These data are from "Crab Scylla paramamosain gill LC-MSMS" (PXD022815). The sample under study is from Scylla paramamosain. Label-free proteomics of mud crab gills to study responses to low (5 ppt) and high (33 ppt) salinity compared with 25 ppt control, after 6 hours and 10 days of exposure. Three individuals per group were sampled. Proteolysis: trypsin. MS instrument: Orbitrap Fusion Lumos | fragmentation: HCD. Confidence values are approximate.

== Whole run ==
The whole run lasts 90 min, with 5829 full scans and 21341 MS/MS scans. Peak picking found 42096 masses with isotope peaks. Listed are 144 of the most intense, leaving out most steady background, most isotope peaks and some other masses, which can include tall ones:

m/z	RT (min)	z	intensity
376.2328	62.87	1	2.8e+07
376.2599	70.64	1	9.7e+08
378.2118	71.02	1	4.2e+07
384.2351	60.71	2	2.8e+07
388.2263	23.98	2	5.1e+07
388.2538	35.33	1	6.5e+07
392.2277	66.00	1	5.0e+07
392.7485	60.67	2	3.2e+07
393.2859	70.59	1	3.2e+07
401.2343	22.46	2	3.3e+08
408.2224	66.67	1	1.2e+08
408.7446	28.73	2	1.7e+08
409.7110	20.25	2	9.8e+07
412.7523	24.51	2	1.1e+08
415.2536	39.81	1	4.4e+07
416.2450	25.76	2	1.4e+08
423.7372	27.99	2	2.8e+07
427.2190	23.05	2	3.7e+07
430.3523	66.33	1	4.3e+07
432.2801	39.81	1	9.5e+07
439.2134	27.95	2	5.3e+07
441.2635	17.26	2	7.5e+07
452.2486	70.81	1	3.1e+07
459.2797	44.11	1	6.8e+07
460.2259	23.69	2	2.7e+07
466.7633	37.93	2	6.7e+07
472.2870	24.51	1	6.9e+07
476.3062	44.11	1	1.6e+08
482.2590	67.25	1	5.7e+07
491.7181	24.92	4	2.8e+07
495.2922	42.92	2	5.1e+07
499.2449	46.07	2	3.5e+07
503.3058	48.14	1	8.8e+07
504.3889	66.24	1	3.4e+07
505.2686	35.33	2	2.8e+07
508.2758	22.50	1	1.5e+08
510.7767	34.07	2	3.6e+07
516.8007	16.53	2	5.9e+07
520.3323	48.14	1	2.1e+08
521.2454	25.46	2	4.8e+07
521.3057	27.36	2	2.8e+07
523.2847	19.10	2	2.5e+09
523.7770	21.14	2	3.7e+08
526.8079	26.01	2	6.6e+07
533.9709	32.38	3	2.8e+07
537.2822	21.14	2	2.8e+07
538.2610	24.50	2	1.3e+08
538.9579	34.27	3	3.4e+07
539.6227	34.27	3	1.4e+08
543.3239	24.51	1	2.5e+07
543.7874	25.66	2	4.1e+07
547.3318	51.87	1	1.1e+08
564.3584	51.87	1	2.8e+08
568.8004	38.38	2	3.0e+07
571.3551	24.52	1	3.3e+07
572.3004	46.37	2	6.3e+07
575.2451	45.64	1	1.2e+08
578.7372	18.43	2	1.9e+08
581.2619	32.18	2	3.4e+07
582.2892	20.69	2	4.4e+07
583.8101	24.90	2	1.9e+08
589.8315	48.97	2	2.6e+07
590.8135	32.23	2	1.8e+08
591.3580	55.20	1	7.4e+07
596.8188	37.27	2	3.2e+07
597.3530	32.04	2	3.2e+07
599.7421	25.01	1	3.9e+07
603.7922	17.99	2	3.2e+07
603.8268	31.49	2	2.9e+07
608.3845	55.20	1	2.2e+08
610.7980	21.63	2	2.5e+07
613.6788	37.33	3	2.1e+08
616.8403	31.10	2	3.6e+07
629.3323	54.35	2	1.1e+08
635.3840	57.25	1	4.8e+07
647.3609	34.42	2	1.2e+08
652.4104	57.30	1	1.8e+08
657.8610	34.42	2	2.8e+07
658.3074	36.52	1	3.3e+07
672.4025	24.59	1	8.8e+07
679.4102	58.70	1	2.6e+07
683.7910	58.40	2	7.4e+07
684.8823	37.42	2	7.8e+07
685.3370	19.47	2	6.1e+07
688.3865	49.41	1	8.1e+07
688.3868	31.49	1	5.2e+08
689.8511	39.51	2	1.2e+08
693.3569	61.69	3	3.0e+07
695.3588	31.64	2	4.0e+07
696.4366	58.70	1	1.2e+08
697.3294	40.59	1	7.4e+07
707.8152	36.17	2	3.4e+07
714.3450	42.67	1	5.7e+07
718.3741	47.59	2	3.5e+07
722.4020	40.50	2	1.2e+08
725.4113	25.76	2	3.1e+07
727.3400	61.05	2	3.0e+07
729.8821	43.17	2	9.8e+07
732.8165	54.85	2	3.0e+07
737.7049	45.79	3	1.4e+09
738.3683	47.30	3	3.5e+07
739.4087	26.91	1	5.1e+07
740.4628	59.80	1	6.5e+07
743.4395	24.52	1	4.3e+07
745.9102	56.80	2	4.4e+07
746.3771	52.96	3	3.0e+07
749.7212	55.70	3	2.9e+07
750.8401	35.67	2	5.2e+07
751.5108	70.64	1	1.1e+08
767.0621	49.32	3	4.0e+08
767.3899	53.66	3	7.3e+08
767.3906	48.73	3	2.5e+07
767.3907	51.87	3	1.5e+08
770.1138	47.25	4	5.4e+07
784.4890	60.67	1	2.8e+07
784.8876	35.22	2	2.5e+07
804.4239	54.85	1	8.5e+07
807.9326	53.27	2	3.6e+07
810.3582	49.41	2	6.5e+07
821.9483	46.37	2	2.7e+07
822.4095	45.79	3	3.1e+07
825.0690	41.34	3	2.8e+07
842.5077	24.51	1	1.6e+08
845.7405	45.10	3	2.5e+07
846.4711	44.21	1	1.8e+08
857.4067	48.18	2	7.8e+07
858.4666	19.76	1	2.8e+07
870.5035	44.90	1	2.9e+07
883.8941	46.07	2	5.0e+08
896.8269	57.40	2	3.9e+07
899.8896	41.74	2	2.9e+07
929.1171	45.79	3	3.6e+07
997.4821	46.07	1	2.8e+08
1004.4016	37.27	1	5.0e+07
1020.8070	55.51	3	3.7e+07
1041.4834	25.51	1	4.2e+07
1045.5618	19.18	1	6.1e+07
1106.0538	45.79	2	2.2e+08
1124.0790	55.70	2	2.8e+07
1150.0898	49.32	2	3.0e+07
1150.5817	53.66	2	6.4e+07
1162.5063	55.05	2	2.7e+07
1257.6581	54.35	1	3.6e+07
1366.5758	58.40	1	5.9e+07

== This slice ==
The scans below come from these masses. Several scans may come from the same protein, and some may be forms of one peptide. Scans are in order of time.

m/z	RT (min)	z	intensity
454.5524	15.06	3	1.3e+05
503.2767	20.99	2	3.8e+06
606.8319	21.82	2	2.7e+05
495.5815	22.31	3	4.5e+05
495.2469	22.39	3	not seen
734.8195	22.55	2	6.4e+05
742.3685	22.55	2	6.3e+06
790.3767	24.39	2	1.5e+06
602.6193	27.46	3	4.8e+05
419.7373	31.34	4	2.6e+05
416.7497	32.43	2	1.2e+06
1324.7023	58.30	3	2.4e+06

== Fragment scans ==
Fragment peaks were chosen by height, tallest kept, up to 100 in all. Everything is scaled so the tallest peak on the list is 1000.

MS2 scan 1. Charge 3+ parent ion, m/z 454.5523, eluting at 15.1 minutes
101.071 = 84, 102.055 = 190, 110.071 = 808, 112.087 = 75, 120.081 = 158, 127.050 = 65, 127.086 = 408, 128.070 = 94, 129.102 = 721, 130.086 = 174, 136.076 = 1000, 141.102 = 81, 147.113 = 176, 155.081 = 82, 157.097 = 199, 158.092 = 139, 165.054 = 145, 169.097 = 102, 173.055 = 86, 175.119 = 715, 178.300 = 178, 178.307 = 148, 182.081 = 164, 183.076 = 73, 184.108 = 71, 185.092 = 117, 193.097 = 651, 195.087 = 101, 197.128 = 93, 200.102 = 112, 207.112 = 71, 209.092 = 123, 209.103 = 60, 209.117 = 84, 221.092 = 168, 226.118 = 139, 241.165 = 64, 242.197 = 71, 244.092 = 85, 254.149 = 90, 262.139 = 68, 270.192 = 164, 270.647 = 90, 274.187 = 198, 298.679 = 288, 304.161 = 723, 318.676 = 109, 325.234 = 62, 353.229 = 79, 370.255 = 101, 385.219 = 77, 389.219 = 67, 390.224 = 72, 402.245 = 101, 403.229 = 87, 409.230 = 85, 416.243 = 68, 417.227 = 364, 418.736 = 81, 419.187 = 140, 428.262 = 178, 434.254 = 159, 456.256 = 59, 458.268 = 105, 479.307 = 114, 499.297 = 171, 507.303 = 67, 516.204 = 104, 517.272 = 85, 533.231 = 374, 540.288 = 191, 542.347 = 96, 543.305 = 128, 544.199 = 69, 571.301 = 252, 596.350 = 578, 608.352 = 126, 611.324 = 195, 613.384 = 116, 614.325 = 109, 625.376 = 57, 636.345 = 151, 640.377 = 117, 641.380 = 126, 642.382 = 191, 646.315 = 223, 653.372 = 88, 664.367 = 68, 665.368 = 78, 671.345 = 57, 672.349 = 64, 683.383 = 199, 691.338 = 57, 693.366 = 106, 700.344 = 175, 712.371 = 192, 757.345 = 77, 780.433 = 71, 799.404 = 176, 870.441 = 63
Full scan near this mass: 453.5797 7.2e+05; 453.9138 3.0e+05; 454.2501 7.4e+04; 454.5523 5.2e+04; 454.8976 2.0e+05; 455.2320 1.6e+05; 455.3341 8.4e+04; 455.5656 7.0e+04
Sequence: GYVGDASTAHEVR
Confidence: high, 99%
Matched peaks: 102.06 -> imm. E | 110.07 -> imm. H | 112.09 -> imm. R-NH3 | 136.08 -> imm. Y | 158.09 -> y1-NH3 | 175.12 -> y1 | 193.10 -> a2 | 221.09 -> b2 | 244.09 -> int GDA | 270.65 -> y4++ | 274.19 -> y2 | 385.22 -> y3-H2O | 403.23 -> y3 | 540.29 -> y4 | 611.32 -> y5 | 712.37 -> y6 | 799.40 -> y7 | 870.44 -> y8

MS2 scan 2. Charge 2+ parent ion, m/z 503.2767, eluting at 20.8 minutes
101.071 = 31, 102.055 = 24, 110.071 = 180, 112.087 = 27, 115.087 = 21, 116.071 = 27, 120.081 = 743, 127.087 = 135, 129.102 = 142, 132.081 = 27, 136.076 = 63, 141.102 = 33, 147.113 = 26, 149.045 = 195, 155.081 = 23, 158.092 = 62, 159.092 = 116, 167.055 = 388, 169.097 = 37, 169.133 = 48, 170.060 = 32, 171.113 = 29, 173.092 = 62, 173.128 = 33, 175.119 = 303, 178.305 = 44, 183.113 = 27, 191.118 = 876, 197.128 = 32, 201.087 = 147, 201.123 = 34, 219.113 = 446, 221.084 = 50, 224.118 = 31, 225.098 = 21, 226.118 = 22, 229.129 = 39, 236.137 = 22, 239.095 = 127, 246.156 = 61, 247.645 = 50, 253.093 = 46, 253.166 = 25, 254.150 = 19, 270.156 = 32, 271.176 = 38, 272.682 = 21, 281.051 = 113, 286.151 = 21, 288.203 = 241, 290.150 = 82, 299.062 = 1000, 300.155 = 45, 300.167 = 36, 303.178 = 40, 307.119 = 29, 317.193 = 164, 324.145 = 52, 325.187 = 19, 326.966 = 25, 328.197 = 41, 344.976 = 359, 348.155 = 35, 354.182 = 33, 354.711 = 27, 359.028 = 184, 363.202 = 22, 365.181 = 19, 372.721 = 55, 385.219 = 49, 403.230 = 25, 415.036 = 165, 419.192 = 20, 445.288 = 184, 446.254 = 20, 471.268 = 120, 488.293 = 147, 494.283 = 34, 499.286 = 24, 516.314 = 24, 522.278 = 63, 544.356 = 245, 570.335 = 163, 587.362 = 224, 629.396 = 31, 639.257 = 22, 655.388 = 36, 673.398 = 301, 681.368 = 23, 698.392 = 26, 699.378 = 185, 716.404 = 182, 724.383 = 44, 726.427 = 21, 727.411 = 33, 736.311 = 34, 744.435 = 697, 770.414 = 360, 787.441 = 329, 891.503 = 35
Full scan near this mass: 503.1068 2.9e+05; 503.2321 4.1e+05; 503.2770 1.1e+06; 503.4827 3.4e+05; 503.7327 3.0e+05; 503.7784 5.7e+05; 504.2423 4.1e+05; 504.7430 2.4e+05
Sequence: AFAEVK(+43.01)AAR
Confidence: fairly high, 90%
Matched peaks: 102.06 -> imm. E | 112.09 -> imm. R-NH3 | 120.08 -> imm. F | 158.09 -> y1-NH3 | 173.09 -> int AE-CO | 175.12 -> y1 | 191.12 -> a2 | 201.09 -> int AE | 219.11 -> b2 | 229.13 -> y2-NH3 | 236.14 -> y4-NH3++ | 246.16 -> y2 | 271.18 -> int VK(+43.01) | 290.15 -> b3 | 300.16 -> int AEV | 300.17 -> y3-NH3 | 317.19 -> y3 | 348.16 -> int FAE | 385.22 -> y7-H2O++ | 419.19 -> b4 | 471.27 -> y4-NH3 | 488.29 -> y4 | 570.34 -> y5-NH3 | 587.36 -> y5 | 698.39 -> y6-H2O | 699.38 -> y6-NH3 | 716.40 -> y6 | 770.41 -> y7-NH3 | 787.44 -> y7

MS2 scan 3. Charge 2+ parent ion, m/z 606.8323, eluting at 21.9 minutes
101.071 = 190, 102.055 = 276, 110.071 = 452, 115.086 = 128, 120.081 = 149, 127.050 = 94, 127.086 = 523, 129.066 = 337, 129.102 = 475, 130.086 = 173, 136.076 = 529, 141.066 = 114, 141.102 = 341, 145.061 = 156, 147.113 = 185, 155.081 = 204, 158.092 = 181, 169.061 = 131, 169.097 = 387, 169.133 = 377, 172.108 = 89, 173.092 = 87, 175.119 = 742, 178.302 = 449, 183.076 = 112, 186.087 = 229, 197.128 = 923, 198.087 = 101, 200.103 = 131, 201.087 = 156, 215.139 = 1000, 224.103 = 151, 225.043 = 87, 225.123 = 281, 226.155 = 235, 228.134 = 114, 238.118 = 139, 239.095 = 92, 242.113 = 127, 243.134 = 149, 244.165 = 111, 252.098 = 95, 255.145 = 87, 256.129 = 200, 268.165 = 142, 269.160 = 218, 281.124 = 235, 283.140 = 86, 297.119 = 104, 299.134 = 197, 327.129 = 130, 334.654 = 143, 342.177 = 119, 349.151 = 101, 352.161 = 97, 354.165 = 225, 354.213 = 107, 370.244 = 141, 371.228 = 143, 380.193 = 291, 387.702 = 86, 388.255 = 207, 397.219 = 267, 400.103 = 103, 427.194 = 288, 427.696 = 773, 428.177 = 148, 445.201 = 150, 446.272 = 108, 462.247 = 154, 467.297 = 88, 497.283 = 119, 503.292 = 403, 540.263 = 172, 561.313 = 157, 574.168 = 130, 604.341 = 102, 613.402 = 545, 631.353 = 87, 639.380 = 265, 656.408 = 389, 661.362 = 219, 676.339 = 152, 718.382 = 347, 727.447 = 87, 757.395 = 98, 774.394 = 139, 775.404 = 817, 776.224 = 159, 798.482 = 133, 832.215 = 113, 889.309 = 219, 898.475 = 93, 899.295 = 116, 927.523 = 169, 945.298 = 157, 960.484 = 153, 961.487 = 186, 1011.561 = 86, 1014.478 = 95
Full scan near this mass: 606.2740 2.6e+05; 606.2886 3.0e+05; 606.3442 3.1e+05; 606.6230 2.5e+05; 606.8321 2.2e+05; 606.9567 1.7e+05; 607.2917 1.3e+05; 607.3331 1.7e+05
Sequence: no peptide assigned

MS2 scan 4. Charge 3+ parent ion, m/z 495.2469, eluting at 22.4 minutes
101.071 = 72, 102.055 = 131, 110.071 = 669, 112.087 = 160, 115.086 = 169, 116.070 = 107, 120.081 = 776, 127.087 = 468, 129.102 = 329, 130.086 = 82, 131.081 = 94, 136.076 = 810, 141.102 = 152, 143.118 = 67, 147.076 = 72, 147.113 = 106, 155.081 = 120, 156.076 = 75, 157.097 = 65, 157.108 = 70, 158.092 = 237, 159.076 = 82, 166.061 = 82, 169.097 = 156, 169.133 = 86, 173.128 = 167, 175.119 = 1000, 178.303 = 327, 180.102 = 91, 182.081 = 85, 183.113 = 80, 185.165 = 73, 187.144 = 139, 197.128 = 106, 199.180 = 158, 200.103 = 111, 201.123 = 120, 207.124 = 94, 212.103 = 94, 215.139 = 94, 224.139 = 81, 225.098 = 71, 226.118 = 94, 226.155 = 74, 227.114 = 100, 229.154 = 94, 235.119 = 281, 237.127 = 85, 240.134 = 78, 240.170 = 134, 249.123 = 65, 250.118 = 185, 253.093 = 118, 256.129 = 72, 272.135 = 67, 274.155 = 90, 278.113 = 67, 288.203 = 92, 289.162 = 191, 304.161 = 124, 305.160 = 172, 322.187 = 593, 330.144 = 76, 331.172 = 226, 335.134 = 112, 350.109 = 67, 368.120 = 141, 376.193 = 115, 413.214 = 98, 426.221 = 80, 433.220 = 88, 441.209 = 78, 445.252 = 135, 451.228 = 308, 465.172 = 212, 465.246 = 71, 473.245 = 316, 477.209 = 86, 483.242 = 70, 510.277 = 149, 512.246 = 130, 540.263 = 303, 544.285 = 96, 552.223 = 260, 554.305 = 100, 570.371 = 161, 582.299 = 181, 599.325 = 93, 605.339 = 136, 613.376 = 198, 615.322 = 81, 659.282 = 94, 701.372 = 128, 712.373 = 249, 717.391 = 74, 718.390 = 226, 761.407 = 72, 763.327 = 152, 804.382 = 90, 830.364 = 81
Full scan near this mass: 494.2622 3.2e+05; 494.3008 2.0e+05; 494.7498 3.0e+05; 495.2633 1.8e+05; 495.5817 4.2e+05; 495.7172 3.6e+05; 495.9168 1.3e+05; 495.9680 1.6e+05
Sequence: APASANM(+15.99)LPAAPGSGR
Confidence: high, 98%
Matched peaks: 112.09 -> imm. R-NH3 | 141.10 -> a2 | 157.11 -> y1-H2O | 158.09 -> y1-NH3 | 169.10 -> b2 | 175.12 -> y1 | 237.13 -> y5++ | 240.13 -> b3 | 376.19 -> y4 | 473.25 -> y5 | 512.25 -> b6 | 544.29 -> y6 | 615.32 -> y7 | 659.28 -> b7 | 712.37 -> y8

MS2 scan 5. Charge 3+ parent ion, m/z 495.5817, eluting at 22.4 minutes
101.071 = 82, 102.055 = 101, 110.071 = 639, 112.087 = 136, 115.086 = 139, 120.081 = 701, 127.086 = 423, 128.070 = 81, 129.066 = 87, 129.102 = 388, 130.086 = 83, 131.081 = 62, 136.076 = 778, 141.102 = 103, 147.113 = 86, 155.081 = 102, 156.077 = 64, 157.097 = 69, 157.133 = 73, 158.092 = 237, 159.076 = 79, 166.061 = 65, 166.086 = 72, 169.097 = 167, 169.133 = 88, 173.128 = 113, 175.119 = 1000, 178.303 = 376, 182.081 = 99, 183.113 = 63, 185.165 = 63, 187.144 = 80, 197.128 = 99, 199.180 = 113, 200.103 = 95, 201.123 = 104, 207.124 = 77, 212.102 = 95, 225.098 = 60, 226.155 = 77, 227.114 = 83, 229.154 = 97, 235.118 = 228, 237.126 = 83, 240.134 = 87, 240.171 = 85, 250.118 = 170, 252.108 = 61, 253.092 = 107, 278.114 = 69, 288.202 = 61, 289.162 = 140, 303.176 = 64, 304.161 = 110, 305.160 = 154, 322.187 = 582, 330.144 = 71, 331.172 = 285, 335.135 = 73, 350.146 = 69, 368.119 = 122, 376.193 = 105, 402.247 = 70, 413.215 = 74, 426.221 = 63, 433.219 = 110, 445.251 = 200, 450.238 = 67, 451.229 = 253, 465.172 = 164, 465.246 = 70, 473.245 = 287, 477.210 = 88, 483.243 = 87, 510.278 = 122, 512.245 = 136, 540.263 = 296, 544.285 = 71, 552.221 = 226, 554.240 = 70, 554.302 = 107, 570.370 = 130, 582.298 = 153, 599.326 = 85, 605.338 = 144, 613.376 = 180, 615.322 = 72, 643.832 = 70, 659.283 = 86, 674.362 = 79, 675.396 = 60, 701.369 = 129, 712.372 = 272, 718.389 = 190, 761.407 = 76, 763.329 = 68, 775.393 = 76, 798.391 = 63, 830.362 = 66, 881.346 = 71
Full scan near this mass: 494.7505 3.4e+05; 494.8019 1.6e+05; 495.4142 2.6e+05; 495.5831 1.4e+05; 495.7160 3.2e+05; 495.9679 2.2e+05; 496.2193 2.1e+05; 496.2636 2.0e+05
Sequence: APASANM(+15.99)LPAAPGSGR as its M+1 isotope
Confidence: high, 99%
Matched peaks: 112.09 -> imm. R-NH3 | 141.10 -> a2 | 158.09 -> y1-NH3 | 169.10 -> b2 | 175.12 -> y1 | 237.13 -> y5++ | 240.13 -> b3 | 376.19 -> y4 | 473.25 -> y5 | 512.25 -> b6 | 544.29 -> y6 | 615.32 -> y7 | 659.28 -> b7 | 712.37 -> y8

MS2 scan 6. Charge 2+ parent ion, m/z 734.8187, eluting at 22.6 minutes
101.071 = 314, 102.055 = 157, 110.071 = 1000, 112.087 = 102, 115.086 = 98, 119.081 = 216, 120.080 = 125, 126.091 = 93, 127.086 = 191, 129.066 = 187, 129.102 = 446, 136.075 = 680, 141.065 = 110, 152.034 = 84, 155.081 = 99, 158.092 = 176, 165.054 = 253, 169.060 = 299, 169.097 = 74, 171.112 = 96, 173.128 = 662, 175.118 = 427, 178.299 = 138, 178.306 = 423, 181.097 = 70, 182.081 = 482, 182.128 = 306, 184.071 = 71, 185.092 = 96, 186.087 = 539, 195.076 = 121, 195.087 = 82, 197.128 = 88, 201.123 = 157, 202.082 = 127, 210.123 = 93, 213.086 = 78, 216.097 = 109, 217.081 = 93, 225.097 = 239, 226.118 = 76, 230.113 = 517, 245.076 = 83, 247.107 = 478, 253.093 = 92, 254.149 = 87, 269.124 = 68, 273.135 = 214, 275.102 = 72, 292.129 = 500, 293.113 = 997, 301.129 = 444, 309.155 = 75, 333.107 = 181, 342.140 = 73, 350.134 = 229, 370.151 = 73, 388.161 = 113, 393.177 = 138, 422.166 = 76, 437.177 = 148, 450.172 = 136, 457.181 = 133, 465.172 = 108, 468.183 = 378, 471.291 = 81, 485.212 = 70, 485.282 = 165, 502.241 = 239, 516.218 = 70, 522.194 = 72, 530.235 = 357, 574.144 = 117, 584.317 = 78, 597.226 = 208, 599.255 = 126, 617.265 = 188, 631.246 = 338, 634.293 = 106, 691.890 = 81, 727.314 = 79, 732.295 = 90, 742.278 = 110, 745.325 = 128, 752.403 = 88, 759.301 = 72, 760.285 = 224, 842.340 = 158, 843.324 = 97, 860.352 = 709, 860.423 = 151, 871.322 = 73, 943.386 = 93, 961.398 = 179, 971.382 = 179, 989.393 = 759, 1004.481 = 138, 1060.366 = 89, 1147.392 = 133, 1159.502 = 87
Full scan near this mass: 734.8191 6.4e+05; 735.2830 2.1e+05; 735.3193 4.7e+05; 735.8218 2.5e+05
Sequence: TQYHSQDELGQY
Confidence: high, 99%
Matched peaks: 101.07 -> imm. Q | 102.06 -> imm. E | 110.07 -> imm. H | 136.08 -> imm. Y | 182.08 -> y1 | 213.09 -> b2-NH3 | 230.11 -> b2 | 292.13 -> y2-H2O | 293.11 -> y2-NH3 | 350.13 -> y3-NH3 | 370.15 -> int YHS-H2O | 388.16 -> int YHS | 393.18 -> b3 | 422.17 -> b7-NH3++ | 468.18 -> int HSQD | 502.24 -> a4 | 516.22 -> int QYHS | 530.24 -> b4 | 599.26 -> b5-H2O | 617.27 -> b5 | 727.31 -> b6-H2O | 745.33 -> b6 | 842.34 -> b7-H2O | 843.32 -> b7-NH3 | 860.35 -> b7 | 961.40 -> a8 | 971.38 -> b8-H2O | 989.39 -> b8 | 1159.50 -> b10

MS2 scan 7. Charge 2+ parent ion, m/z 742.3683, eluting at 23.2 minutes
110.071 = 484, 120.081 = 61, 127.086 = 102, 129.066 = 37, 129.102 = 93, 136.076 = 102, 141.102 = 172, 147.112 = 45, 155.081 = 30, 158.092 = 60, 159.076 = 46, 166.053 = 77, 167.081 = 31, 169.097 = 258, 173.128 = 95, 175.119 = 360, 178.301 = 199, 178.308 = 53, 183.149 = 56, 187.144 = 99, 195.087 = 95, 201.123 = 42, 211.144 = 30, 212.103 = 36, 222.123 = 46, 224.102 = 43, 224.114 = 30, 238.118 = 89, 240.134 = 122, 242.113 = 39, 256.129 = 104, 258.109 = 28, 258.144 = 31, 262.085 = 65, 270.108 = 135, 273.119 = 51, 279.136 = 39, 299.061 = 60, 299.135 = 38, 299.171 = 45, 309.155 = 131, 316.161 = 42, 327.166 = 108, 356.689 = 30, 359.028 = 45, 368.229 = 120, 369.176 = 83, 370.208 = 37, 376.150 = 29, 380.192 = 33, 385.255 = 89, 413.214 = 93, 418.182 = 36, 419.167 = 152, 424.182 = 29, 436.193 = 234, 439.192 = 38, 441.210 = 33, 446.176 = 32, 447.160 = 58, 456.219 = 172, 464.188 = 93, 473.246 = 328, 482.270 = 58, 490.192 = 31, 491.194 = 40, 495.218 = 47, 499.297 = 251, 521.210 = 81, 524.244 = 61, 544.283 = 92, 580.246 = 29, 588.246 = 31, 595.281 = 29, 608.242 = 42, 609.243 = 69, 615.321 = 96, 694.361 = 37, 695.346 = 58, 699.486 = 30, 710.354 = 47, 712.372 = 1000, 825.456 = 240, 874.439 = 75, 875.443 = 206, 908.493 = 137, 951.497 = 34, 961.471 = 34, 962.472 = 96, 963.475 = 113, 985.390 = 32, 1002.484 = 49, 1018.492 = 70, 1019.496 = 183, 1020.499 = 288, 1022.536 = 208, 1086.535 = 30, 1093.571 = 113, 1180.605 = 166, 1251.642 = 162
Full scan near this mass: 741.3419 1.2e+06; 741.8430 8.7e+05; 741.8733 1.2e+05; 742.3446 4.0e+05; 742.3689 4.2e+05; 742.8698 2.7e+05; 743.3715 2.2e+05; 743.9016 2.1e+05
Same neutral mass as scan 4, at another charge. Recurring here: that scan's b2, b3, y1, y5, y6, y7 and y8.
Sequence: APASANM(+15.99)LPAAPGSGR
Confidence: high, 99%
Matched peaks: 141.10 -> a2 | 158.09 -> y1-NH3 | 169.10 -> b2 | 175.12 -> y1 | 222.12 -> b3-H2O | 224.10 -> int PGS-H2O | 238.12 -> int PAS-H2O | 240.13 -> b3 | 242.11 -> int PGS | 256.13 -> int PAS | 273.12 -> int SAN | 299.14 -> int PGSG | 299.17 -> a4 | 309.16 -> b4-H2O | 327.17 -> b4 | 356.69 -> y8++ | 380.19 -> b5-H2O | 441.21 -> int PASAN | 456.22 -> y5-NH3 | 473.25 -> y5 | 495.22 -> b6-NH3 | 544.28 -> y6 | 588.25 -> int PASANM(+15.99) | 595.28 -> b7-CH4SO | 615.32 -> y7 | 694.36 -> y8-H2O | 695.35 -> y8-NH3 | 712.37 -> y8 | 825.46 -> y9 | 908.49 -> y10-CH4SO | 1022.54 -> y11-CH4SO | 1086.54 -> y11 | 1093.57 -> y12-CH4SO | 1180.61 -> y13-CH4SO | 1251.64 -> y14-CH4SO

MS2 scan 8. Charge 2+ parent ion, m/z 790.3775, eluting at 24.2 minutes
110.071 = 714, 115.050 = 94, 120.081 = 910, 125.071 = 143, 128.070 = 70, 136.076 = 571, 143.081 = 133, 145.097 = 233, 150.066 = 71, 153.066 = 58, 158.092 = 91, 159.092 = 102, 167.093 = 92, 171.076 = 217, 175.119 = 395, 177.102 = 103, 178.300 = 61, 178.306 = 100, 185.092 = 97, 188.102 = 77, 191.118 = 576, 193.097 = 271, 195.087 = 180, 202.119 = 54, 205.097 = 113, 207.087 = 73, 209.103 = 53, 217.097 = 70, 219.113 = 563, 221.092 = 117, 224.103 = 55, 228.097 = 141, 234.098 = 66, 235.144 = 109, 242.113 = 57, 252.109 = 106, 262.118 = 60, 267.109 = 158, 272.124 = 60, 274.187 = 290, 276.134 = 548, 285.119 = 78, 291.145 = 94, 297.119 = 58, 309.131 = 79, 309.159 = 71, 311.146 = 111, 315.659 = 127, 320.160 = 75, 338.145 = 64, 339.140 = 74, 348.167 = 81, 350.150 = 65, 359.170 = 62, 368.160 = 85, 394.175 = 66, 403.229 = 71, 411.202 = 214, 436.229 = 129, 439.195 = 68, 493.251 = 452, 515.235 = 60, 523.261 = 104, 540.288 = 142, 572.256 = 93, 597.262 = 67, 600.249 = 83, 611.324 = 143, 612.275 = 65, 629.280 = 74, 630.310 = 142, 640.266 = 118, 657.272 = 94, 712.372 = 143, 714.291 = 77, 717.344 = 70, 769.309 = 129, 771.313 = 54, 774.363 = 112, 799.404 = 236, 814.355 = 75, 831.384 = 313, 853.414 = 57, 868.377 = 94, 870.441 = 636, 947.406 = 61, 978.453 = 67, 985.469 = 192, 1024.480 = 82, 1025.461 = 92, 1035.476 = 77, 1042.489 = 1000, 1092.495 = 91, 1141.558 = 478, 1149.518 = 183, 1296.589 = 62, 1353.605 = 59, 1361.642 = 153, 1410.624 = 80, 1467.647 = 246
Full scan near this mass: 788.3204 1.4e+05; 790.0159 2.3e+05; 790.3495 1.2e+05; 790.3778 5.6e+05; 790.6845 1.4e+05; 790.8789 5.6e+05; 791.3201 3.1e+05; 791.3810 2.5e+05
Relative to scan 1, this peptide measures about 218.11 Da heavier. The peaks in common include scan 1's y1, y2, y3, y4, y5, y6, y7 and y8. Shifted by that mass: that scan's b2 to 439.20 (b4 here).
Sequence: AFGYVGDASTAHEVR
Confidence: high, 99%
Matched peaks: 110.07 -> imm. H | 120.08 -> imm. F | 136.08 -> imm. Y | 158.09 -> y1-NH3 | 175.12 -> y1 | 177.10 -> int FG-CO | 191.12 -> a2 | 193.10 -> int GY-CO | 205.10 -> int FG | 209.10 -> int AH | 219.11 -> b2 | 221.09 -> int GY | 267.11 -> int HE | 272.12 -> int VGD | 274.19 -> y2 | 276.13 -> b3 | 320.16 -> int GYV | 338.15 -> int AHE | 368.16 -> int FGY | 403.23 -> y3 | 411.20 -> a4 | 439.20 -> b4 | 523.26 -> y4-NH3 | 540.29 -> y4 | 611.32 -> y5 | 712.37 -> y6 | 799.40 -> y7 | 853.41 -> y8-NH3 | 868.38 -> b9 | 870.44 -> y8 | 985.47 -> y9 | 1024.48 -> y10-H2O | 1025.46 -> y10-NH3 | 1042.49 -> y10 | 1141.56 -> y11 | 1361.64 -> y13

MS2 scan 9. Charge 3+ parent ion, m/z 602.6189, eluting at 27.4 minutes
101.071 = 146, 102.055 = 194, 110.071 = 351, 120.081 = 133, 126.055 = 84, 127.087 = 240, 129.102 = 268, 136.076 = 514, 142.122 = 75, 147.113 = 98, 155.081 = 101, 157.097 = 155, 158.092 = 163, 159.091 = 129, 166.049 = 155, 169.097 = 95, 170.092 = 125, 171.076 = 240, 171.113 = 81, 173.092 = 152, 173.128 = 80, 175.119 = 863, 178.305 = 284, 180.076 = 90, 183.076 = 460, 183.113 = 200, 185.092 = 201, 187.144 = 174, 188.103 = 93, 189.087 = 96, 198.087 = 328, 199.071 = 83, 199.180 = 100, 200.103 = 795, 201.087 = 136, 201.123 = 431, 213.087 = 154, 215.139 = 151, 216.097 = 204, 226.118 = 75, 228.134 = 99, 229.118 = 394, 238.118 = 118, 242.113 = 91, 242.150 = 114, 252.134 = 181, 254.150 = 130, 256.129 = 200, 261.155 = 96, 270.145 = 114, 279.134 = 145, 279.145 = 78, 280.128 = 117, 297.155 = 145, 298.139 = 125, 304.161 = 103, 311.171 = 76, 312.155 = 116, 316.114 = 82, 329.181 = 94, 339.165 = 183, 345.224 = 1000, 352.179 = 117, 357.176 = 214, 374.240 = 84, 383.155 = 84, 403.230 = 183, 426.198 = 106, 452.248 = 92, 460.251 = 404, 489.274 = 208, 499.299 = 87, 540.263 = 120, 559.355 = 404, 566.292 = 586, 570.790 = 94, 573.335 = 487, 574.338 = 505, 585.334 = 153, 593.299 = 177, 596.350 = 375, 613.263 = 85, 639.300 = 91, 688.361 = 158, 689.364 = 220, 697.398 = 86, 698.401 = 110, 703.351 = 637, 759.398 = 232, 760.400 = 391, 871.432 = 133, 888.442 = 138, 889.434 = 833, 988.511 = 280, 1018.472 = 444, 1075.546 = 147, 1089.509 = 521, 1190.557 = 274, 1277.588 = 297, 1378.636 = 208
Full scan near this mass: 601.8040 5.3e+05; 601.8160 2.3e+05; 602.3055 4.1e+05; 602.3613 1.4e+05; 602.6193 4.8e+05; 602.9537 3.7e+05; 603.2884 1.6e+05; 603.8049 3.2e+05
Sequence: AQVETSTAEWHYVER
Confidence: high, 99%
Matched peaks: 101.07 -> imm. Q | 102.06 -> imm. E | 110.07 -> imm. H | 136.08 -> imm. Y | 158.09 -> y1-NH3 | 159.09 -> imm. W | 175.12 -> y1 | 183.08 -> b2-NH3 | 200.10 -> b2 | 304.16 -> y2 | 339.17 -> int QVE-H2O | 352.18 -> y5++ | 357.18 -> int QVE | 403.23 -> y3 | 566.29 -> y4 | 639.30 -> y10++ | 703.35 -> y5 | 889.43 -> y6 | 1018.47 -> y7 | 1089.51 -> y8 | 1190.56 -> y9 | 1277.59 -> y10 | 1378.64 -> y11

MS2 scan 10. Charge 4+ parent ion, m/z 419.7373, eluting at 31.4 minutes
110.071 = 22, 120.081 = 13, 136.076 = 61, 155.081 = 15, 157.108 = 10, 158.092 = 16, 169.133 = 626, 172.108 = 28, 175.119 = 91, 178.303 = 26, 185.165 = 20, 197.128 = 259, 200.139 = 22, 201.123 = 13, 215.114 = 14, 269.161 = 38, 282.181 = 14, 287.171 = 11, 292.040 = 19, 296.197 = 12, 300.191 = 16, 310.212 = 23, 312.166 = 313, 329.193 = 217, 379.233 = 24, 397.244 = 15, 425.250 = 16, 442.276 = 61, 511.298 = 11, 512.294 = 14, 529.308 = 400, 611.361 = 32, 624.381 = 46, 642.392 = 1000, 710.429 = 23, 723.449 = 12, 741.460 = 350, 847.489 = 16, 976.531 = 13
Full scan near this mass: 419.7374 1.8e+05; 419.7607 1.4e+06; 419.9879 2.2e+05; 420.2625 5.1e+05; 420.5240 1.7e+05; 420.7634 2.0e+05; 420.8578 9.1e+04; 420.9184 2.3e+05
Sequence: IYNIPVEHVVTHVR
Confidence: fairly high, 90%
Matched peaks: 110.07 -> imm. H | 136.08 -> imm. Y | 157.11 -> y1-H2O | 158.09 -> y1-NH3 | 175.12 -> y1 | 512.29 -> y4 | 611.36 -> y5 | 710.43 -> y6 | 847.49 -> y7 | 976.53 -> y8

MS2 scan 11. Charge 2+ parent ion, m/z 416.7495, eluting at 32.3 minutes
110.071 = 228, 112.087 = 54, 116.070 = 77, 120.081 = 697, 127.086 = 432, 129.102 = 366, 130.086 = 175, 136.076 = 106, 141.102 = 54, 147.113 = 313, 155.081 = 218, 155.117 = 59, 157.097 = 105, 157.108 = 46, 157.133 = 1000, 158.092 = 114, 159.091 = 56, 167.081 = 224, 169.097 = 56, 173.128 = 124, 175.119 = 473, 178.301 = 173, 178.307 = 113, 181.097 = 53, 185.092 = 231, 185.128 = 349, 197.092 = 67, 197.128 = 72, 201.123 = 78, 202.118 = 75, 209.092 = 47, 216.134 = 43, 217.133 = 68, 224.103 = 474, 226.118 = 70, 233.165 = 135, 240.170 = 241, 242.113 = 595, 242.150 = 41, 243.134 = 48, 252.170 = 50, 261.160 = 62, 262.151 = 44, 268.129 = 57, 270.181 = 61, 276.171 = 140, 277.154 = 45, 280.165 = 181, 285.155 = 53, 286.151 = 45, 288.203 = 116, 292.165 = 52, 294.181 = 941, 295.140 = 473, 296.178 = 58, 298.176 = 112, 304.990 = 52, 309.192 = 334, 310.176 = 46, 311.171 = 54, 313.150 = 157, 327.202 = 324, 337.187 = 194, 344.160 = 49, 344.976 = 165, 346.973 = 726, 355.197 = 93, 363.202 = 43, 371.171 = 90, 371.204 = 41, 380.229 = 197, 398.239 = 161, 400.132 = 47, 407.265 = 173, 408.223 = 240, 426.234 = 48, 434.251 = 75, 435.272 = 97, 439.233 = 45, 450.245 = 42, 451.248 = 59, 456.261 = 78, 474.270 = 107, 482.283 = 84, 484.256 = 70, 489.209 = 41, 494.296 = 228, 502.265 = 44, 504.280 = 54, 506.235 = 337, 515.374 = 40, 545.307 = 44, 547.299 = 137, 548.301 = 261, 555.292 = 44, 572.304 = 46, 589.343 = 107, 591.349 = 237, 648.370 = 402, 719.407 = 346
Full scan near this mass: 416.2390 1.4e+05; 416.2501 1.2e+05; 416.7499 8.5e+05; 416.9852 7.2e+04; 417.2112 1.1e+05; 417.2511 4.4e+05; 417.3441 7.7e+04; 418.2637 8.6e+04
Sequence: LAGPSIFK
Confidence: high, 99%
Matched peaks: 120.08 -> imm. F | 129.10 -> y1-H2O | 130.09 -> y1-NH3 | 147.11 -> y1 | 157.13 -> a2 | 185.13 -> b2 | 224.10 -> int GPS-H2O | 226.12 -> int AGP | 242.11 -> int GPS | 242.15 -> b3 | 276.17 -> y2-H2O | 277.15 -> y2-NH3 | 280.17 -> int PSI-H2O | 294.18 -> y2 | 296.18 -> y5++ | 298.18 -> int PSI | 313.15 -> int AGPS | 355.20 -> int GPSI | 398.24 -> a5 | 407.27 -> y3 | 408.22 -> b5-H2O | 426.23 -> b5 | 494.30 -> y4 | 591.35 -> y5 | 648.37 -> y6 | 719.41 -> y7

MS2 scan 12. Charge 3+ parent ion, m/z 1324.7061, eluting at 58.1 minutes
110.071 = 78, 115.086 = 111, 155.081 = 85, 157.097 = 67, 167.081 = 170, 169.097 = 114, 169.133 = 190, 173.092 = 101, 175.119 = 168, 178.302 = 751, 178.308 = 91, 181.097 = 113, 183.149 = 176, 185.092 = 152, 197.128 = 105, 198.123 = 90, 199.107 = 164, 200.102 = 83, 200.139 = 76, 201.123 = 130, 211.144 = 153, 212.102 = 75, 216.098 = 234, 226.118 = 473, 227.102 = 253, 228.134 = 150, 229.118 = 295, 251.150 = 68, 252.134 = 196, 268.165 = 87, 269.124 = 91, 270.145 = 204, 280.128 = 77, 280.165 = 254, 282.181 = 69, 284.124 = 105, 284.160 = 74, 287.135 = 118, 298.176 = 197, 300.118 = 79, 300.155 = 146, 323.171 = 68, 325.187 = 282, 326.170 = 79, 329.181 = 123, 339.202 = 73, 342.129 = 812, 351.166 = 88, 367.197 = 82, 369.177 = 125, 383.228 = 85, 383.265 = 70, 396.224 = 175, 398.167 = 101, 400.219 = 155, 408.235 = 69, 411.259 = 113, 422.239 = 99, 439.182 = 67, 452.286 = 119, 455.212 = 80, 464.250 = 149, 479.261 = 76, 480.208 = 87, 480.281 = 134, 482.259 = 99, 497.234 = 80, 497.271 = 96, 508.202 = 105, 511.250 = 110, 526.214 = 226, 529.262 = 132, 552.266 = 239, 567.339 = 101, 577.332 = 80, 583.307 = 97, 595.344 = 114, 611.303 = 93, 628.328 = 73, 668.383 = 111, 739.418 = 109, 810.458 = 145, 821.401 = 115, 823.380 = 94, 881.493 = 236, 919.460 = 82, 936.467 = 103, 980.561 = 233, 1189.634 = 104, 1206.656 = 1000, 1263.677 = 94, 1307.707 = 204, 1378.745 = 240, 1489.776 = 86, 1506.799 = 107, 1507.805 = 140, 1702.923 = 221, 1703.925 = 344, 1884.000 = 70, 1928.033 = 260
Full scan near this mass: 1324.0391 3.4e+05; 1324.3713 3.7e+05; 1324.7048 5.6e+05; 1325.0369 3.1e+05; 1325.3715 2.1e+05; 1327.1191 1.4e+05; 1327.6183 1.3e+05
Sequence: VEATNLPTAPLPEDPSPSLLPQPVQATPEVAAATAAHLR as its M+2 isotope
Confidence: fairly high, 90%
Matched peaks: 110.07 -> imm. H | 175.12 -> y1 | 201.12 -> a2 | 229.12 -> b2 | 252.13 -> int PTA-H2O | 269.12 -> int ATN-H2O | 270.15 -> int PTA | 280.17 -> int PSL-H2O | 282.18 -> int APL | 287.14 -> int ATN | 298.18 -> int PSL | 300.12 -> int DPS | 300.16 -> b3 | 323.17 -> int PQP | 325.19 -> int NLP | 326.17 -> int PEV | 329.18 -> int TNL | 339.20 -> int LPQ | 342.13 -> int PED | 367.20 -> int PTAP | 369.18 -> int PSPS | 383.23 -> int LPTA | 396.22 -> int PVQA | 400.22 -> int ATNL | 408.24 -> y3-NH3 | 411.26 -> int PSLL | 422.24 -> int PQPV | 439.18 -> int PEDP | 452.29 -> int LLPQ | 455.21 -> int LPED | 480.28 -> int PTAPL | 482.26 -> int PSPSL | 497.23 -> b5-H2O | 497.27 -> int PVQAT | 526.21 -> int PEDPS | 552.27 -> int PLPED | 567.34 -> y5 | 577.33 -> int PTAPLP | 595.34 -> int PSPSLL | 611.30 -> b6-NH3 | 628.33 -> b6 | 668.38 -> y6 | 739.42 -> y7 | 810.46 -> y8 | 881.49 -> y9 | 980.56 -> y10 | 1189.63 -> y12-NH3 | 1206.66 -> y12 | 1307.71 -> y13 | 1378.75 -> y14 | 1489.78 -> y15-NH3 | 1506.80 -> y15 | 1507.81 -> y15 13C | 1702.92 -> y17 | 1703.93 -> y17 13C | 1928.03 -> y19

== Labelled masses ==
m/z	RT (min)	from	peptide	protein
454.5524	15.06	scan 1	GYVGDASTAHEVR	separase (A0AAW0TS28)
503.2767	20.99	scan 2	AFAEVK(+43.01)AAR	separase (A0AAW0TS28)
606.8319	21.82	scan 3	unlabelled	-
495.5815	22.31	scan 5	APASANM(+15.99)LPAAPGSGR as its M+1 isotope	separase (A0AAW0TS28)
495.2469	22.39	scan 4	APASANM(+15.99)LPAAPGSGR	separase (A0AAW0TS28)
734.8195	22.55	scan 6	TQYHSQDELGQY	separase (A0AAW0TS28)
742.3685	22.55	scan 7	APASANM(+15.99)LPAAPGSGR	separase (A0AAW0TS28)
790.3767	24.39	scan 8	AFGYVGDASTAHEVR	separase (A0AAW0TS28)
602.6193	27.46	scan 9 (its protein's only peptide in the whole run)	AQVETSTAEWHYVER	Large ribosomal subunit protein mL49 (A0AAW0TZ55) (rests on one peptide)
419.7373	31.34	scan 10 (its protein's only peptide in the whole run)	IYNIPVEHVVTHVR	Large ribosomal subunit protein uL23m (A0AAW0TGX4) (rests on one peptide)
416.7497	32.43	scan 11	LAGPSIFK	separase (A0AAW0TS28)
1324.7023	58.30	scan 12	VEATNLPTAPLPEDPSPSLLPQPVQATPEVAAATAAHLR as its M+2 isotope	separase (A0AAW0TS28)

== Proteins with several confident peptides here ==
- Scans 1, 2, 4, 5, 6, 7, 8, 11 and 12: 7 peptides of separase (O3P69_008877, A0AAW0TS28). These scans cover residues 45-60, 67-101 and 134-181 of its 750 residues.